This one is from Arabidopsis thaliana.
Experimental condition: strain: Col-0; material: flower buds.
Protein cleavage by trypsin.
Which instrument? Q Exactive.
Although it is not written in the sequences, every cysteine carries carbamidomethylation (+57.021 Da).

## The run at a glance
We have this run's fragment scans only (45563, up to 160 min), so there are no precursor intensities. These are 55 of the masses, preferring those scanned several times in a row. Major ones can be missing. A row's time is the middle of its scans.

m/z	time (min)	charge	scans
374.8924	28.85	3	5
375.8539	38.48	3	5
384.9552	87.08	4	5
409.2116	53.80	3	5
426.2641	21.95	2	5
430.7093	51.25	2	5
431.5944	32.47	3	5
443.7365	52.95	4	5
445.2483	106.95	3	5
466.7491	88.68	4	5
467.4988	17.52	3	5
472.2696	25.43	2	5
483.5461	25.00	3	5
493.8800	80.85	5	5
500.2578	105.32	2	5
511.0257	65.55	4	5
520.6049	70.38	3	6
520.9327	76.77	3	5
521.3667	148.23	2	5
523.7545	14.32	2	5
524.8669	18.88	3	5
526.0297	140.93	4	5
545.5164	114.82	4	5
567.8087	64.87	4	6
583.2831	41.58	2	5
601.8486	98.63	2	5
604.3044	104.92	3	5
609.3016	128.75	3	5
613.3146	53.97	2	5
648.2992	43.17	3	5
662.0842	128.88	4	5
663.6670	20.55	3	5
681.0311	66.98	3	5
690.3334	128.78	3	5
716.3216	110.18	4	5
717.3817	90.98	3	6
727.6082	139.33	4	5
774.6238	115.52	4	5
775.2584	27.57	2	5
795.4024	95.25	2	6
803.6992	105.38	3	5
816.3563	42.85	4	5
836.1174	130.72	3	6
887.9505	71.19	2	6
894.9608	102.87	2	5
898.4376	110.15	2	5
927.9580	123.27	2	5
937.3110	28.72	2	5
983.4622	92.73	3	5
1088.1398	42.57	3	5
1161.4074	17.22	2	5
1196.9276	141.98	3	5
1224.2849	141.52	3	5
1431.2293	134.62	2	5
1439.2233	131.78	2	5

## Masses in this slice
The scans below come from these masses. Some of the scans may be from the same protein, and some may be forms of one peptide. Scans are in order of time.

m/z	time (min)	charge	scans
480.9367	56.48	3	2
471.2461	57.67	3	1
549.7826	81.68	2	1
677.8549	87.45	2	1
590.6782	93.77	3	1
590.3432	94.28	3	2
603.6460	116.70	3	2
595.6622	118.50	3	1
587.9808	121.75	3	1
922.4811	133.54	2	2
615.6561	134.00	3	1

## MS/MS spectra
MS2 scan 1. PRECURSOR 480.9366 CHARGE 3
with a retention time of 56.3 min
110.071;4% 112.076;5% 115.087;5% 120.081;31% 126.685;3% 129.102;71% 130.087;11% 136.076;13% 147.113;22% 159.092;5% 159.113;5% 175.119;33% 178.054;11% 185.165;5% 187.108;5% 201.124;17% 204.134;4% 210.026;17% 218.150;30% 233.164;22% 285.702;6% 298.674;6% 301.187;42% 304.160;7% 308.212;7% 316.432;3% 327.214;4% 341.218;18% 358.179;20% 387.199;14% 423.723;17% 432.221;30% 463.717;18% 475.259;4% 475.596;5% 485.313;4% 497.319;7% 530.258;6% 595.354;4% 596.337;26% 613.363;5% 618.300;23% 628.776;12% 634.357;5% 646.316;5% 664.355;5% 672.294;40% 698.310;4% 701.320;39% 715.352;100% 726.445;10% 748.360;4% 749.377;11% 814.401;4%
Top hit: LKKDIQPWQER
Confidence: 98%
Also possible: none
Source protein: Photosystem II CP43 reaction center protein (psbC, P56778)
Peak assignments:
  159.092 imm. W
  175.119 y1
  304.160 y2
  358.179 y5²⁺
  432.221 y3
  475.259 parent-NH3³⁺
  475.596 parent-NH3³⁺+i
  485.313 b4
  618.300 y4
  664.355 y10²⁺
  715.352 y5
  726.445 b6

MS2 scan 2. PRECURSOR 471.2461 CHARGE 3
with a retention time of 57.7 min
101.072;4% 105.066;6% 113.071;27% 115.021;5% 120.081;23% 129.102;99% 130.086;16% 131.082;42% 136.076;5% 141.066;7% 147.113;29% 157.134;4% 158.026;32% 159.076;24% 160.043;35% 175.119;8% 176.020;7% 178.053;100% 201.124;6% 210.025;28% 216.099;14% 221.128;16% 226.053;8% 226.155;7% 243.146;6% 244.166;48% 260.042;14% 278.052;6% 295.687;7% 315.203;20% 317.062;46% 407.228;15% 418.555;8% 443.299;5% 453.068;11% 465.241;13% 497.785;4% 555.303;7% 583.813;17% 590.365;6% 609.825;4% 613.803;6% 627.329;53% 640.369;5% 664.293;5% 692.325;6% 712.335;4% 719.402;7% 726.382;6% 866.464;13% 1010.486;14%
Top hit: GTSGDKFEFKAPK
Confidence: 99%
Also possible: none
Source protein: Transmembrane emp24 domain-containing protein p24beta3 (At3g22845, Q9LIL4)
Peak assignments:
  120.081 imm. F
  129.102 y1-H2O
  130.086 y1-NH3
  131.082 a2
  141.066 b2-H2O
  147.113 y1
  159.076 b2
  226.155 y2-H2O
  244.166 y2
  295.687 y5²⁺
  315.203 y3
  418.555 y11³⁺
  443.299 y4
  465.241 parent-H2O³⁺
  497.785 y8²⁺
  555.303 y9²⁺
  583.813 y10²⁺
  590.365 y5
  627.329 y11²⁺
  719.402 y6
  866.464 y7

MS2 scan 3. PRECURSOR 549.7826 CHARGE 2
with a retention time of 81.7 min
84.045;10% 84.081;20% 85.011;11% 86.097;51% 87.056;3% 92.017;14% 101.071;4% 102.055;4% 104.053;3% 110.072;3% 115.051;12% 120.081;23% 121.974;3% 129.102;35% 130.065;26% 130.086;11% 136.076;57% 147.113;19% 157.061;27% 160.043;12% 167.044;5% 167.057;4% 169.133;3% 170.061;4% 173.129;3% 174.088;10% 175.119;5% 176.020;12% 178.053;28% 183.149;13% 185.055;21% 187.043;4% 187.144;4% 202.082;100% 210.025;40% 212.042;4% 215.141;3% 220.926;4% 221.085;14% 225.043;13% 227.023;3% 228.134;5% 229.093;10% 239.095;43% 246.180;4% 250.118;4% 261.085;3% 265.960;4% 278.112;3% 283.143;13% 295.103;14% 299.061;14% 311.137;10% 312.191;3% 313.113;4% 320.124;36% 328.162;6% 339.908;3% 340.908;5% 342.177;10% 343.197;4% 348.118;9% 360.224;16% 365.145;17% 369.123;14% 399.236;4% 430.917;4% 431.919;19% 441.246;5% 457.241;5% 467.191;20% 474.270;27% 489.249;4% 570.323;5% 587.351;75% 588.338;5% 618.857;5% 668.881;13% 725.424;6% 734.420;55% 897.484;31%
Top hit: SNYFLNNVK
Confidence: 99%
Also possible: none
Source protein: FAS1 domain-containing protein (A0MFG3)
Peak assignments:
  84.081 imm. K-NH3
  86.097 imm. L/I
  87.056 imm. N
  120.081 imm. F
  129.102 y1-H2O
  130.086 y1-NH3
  136.076 imm. Y
  147.113 y1
  174.088 a2
  185.055 b2-NH3
  202.082 b2
  228.134 internal LN
  229.093 internal NN
  246.180 y2
  250.118 internal NY-CO
  278.112 internal NY
  283.143 internal YF-CO
  311.137 internal YF
  328.162 internal NNV
  342.177 internal LNN
  343.197 y3-NH3
  348.118 b3-NH3
  360.224 y3
  365.145 b3
  441.246 internal LNNV
  457.241 y4-NH3
  474.270 y4
  489.249 internal FLNN
  570.323 y5-NH3
  587.351 y5
  734.420 y6
  897.484 y7

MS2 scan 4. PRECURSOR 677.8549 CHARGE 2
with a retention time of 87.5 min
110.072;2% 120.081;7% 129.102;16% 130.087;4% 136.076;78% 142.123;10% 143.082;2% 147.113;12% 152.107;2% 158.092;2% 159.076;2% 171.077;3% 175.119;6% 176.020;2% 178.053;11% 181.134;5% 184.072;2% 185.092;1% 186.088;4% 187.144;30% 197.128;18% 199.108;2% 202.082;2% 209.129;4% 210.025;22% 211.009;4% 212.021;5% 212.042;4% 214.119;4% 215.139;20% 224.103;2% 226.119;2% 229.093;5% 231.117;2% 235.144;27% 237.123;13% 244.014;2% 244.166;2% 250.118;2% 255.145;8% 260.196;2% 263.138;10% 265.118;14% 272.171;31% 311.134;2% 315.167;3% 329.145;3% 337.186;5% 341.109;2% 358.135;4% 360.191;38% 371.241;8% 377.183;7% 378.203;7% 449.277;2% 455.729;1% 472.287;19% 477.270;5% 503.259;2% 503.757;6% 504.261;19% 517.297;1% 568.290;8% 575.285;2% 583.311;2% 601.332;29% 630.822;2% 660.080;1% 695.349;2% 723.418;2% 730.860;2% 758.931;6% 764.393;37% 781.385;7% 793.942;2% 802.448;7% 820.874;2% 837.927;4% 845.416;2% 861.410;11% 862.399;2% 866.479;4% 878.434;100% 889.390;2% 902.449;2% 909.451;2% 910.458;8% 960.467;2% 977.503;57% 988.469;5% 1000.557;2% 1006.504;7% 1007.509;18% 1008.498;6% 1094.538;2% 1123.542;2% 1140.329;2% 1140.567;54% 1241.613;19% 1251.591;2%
Top hit: ITYVNYETVPR
Confidence: 99%
Also possible: none
Source protein: Uncharacterized protein F17J16_140 (F17J16_140, Q9LYS7)
Peak assignments:
  136.076 imm. Y
  158.092 y1-NH3
  175.119 y1
  187.144 a2
  197.128 b2-H2O
  214.119 internal VN
  215.139 b2
  235.144 internal YV-CO
  237.123 internal TY-CO
  255.145 y2-NH3
  263.138 internal YV
  265.118 internal TY
  272.171 y2
  360.191 b3-H2O
  371.241 y3
  377.183 internal YVN
  378.203 b3
  449.277 a4
  472.287 y4
  477.270 b4
  601.332 y5
  764.393 y6
  861.410 y7-NH3
  878.434 y7
  977.503 y8
  1123.542 y9-NH3
  1140.567 y9
  1241.613 y10

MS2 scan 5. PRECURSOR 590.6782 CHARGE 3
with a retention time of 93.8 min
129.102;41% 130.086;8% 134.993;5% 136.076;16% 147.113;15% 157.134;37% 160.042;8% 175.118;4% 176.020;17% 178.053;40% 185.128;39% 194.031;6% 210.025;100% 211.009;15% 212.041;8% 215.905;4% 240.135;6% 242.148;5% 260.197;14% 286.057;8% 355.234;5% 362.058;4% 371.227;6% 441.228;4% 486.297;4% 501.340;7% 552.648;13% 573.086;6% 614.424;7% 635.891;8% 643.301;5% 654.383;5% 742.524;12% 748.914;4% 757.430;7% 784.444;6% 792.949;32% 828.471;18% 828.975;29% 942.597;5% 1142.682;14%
Top hit: LAANEKAEAEKILQIK selected as M+1
Confidence: 99%
Also possible: none
Source protein: Hypersensitive-induced response protein 1 (HIR1, Q9FM19)
Peak assignments:
  129.102 y1-H2O
  130.086 y1-NH3
  147.113 y1
  157.134 a2
  185.128 b2
  242.148 internal LQ
  260.197 y2
  355.234 internal ILQ
  371.227 y3-NH3
  501.340 y4
  552.648 y15³⁺
  614.424 y5
  635.891 y11²⁺
  742.524 y6
  748.914 y13-NH3²⁺
  757.430 y13²⁺
  784.444 y14-NH3²⁺
  792.949 y14²⁺
  828.471 y15²⁺
  828.975 y15²⁺+i
  942.597 y8
  1142.682 y10

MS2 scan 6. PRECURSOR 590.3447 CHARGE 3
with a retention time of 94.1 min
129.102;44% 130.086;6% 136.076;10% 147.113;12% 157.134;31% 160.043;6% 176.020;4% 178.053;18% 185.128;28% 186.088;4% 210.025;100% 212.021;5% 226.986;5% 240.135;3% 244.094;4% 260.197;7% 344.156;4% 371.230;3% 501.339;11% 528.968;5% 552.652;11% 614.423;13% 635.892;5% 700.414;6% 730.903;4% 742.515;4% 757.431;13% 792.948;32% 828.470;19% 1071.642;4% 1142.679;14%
Top hit: LAANEKAEAEKILQIK
Confidence: 99%
Also possible: none
Source protein: Hypersensitive-induced response protein 1 (HIR1, Q9FM19)
Peak assignments:
  129.102 y1-H2O
  130.086 y1-NH3
  147.113 y1
  157.134 a2
  185.128 b2
  186.088 internal AN
  244.094 internal NE
  260.197 y2
  371.230 y3-NH3
  501.339 y4
  528.968 y14³⁺
  552.652 y15³⁺
  614.423 y5
  635.892 y11²⁺
  700.414 y12²⁺
  742.515 y6
  757.431 y13²⁺
  792.948 y14²⁺
  828.470 y15²⁺
  1071.642 y9
  1142.679 y10

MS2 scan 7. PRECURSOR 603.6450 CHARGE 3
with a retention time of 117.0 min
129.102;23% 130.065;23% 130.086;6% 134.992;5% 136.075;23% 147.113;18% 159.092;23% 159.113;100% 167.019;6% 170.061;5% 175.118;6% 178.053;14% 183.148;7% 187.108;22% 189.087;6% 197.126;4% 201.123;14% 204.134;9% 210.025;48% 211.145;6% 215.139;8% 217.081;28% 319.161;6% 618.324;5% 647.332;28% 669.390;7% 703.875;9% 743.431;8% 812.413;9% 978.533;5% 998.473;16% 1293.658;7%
Top hit: no peptide assigned

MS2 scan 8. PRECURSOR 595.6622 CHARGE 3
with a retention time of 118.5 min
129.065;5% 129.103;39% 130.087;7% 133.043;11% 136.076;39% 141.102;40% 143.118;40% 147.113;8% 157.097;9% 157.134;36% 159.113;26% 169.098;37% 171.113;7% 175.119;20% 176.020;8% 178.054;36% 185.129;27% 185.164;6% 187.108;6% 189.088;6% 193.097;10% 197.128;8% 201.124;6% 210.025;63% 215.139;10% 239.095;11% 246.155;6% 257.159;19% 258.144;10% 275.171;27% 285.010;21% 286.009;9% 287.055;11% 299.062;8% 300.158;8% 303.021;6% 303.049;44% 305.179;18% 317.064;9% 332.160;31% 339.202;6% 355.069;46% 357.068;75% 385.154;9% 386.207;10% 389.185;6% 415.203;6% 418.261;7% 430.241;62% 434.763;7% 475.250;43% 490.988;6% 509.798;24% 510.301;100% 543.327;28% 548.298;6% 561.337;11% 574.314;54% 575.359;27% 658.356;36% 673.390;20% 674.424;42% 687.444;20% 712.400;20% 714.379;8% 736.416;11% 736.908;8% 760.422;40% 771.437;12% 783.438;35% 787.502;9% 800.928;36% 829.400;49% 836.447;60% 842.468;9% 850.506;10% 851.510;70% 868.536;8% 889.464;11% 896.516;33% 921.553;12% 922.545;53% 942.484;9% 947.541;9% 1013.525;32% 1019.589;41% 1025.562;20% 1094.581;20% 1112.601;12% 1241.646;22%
Top hit: IAELREALESVVAEQK
Confidence: 99%
Also possible: none
Source protein: Transmembrane emp24 domain-containing protein p24beta3 (At3g22845, Q9LIL4)
Peak assignments:
  129.103 y1-H2O
  130.087 y1-NH3
  147.113 y1
  157.134 a2
  185.129 b2
  257.159 y2-H2O
  258.144 y2-NH3
  275.171 y2
  300.158 internal VAE
  386.207 y3-H2O
  475.250 y4
  548.298 b10-NH3²⁺
  574.314 y5
  673.390 y6
  712.400 b6
  736.416 y13²⁺
  760.422 y7
  783.438 b7
  800.928 y14²⁺
  836.447 y15²⁺
  889.464 y8
  896.516 b8
  1025.562 b9
  1094.581 b10-H2O
  1112.601 b10
Looks chimeric with: GIPAYLGVLGTK [z=2] - b2 171.113, b4 339.202, y7 687.444, b8 771.437, y8 850.506

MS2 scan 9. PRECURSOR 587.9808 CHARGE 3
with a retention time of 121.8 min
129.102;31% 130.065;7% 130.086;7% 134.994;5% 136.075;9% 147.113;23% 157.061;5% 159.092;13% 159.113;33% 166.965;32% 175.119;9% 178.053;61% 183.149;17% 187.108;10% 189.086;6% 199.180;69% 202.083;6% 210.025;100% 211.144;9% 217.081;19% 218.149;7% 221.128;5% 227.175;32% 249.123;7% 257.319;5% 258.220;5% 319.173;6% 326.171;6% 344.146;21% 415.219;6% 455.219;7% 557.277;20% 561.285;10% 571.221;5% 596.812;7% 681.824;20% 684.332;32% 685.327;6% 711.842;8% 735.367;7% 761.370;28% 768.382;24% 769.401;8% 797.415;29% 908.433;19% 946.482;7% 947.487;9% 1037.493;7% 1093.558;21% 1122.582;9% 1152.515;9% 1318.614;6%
Top hit: LLLDDVFEQKN(deam)DIAK
Confidence: 95%
Also possible: none
Source protein: Hypersensitive-induced response protein 1 (HIR1, Q9FM19)
Peak assignments:
  129.102 y1-H2O
  130.086 y1-NH3
  147.113 y1
  199.180 a2
  218.149 y2
  227.175 b2
  344.146 internal LDD
  561.285 y5
  596.812 y10²⁺
  711.842 y12²⁺
  768.382 y13²⁺
  946.482 y8
  1093.558 y9

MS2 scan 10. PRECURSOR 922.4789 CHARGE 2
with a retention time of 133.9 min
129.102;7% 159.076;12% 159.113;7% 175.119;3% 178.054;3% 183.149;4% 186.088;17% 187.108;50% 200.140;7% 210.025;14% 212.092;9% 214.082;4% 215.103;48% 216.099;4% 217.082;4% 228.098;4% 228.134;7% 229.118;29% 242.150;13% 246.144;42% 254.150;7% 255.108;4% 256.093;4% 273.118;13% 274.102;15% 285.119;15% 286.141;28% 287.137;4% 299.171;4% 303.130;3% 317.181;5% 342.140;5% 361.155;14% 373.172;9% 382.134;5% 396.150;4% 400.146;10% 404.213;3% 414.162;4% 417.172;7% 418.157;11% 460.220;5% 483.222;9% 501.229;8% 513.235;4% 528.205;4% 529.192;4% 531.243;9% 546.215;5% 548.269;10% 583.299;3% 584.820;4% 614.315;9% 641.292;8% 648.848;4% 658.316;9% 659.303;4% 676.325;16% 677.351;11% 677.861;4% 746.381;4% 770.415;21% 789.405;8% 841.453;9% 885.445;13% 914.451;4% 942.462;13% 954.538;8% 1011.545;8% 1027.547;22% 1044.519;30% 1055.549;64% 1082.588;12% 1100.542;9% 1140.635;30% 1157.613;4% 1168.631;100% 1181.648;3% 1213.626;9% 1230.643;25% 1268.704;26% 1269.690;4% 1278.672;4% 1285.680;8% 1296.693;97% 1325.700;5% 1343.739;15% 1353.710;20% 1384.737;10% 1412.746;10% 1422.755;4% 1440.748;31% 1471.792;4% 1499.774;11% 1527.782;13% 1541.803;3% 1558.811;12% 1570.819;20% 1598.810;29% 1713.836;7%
Top hit: DVASQIRDGLLQGSSANL
Confidence: 99%
Also possible: none
Source protein: Hypersensitive-induced response protein 1 (HIR1, Q9FM19)
Peak assignments:
  159.076 internal AS
  186.088 internal QG
  187.108 a2
  215.103 b2
  216.099 internal SQ
  228.134 y2-H2O
  229.118 y2-NH3
  242.150 internal QI
  246.144 y2
  255.108 internal QGS-H2O
  273.118 internal QGS
  286.141 b3
  287.137 internal ASQ
  299.171 y3-H2O
  303.130 internal GSSA
  317.181 y3
  373.172 b4
  404.213 y4
  483.222 b5-H2O
  501.229 b5
  531.243 y6-NH3
  548.269 y6
  584.820 b11²⁺
  614.315 b6
  648.848 b12²⁺
  658.316 y7-H2O
  659.303 y7-NH3
  676.325 y7
  770.415 b7
  789.405 y8
  885.445 b8
  942.462 b9
  1027.547 a10
  1055.549 b10
  1140.635 a11
  1168.631 b11
  1213.626 y12-NH3
  1230.643 y12
  1268.704 a12
  1278.672 b12-H2O
  1296.693 b12
  1343.739 y13
  1353.710 b13
  1412.746 a14
  1440.748 b14
  1471.792 y14
  1499.774 a15
  1527.782 b15
  1541.803 y15-NH3
  1558.811 y15
  1570.819 a16
  1598.810 b16

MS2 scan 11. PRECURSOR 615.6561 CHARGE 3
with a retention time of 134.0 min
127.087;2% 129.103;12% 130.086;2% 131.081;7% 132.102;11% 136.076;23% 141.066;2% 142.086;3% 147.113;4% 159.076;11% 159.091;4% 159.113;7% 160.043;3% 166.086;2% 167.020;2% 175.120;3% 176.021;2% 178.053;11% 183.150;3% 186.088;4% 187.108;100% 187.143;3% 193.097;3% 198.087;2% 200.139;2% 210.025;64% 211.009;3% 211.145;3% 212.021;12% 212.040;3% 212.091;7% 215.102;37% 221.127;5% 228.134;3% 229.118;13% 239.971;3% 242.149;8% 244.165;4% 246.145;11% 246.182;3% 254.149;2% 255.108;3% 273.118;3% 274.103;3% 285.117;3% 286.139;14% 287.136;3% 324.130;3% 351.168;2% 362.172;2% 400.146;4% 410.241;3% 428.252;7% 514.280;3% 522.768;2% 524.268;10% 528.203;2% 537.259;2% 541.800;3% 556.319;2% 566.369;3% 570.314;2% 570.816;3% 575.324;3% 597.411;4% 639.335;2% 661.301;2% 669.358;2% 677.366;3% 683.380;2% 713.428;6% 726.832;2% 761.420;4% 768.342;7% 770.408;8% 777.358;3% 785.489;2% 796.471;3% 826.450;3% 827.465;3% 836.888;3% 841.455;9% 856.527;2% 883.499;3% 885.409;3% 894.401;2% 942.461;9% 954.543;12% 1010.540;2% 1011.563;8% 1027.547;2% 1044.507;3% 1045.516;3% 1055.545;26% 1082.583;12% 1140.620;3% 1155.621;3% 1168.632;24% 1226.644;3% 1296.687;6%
Top hit: DVASQIRDGLLQGSSANL selected as M+1
Confidence: 99%
Also possible: none
Source protein: Hypersensitive-induced response protein 1 (HIR1, Q9FM19)
Peak assignments:
  132.102 y1
  187.108 a2
  215.102 b2
  228.134 y2-H2O
  229.118 y2-NH3
  246.145 y2
  255.108 internal QGS-H2O
  273.118 internal QGS
  286.139 b3
  287.136 internal ASQ
  770.408 b7
  942.461 b9
  1027.547 a10
  1055.545 b10
  1168.632 b11
  1296.687 b12

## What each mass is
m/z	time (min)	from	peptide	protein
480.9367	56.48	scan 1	LKKDIQPWQER	psbC
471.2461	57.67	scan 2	GTSGDKFEFKAPK	At3g22845
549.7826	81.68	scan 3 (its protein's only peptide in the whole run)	SNYFLNNVK	FAS1 domain-containing protein (A0MFG3) (rests on one peptide)
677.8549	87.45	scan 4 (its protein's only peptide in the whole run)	ITYVNYETVPR	Uncharacterized protein F17J16_140 (Q9LYS7) (rests on one peptide)
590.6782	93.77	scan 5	LAANEKAEAEKILQIK selected as M+1	HIR1
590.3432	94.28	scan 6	LAANEKAEAEKILQIK	HIR1
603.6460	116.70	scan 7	not assigned	-
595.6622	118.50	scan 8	IAELREALESVVAEQK	At3g22845
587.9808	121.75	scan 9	LLLDDVFEQKN(deam)DIAK	HIR1
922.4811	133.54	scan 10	DVASQIRDGLLQGSSANL	HIR1
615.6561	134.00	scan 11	DVASQIRDGLLQGSSANL selected as M+1	HIR1

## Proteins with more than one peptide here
- Scans 2 and 8: 2 peptides of Transmembrane emp24 domain-containing protein p24beta3 (At3g22845, Q9LIL4). These scans cover residues 86-98 and 144-159 of its 214 residues.
- Scans 5, 6, 9, 10 and 11: 3 peptides of Hypersensitive-induced response protein 1 (HIR1, Q9FM19). These scans cover residues 112-126, 172-187 and 269-286 of its 286 residues.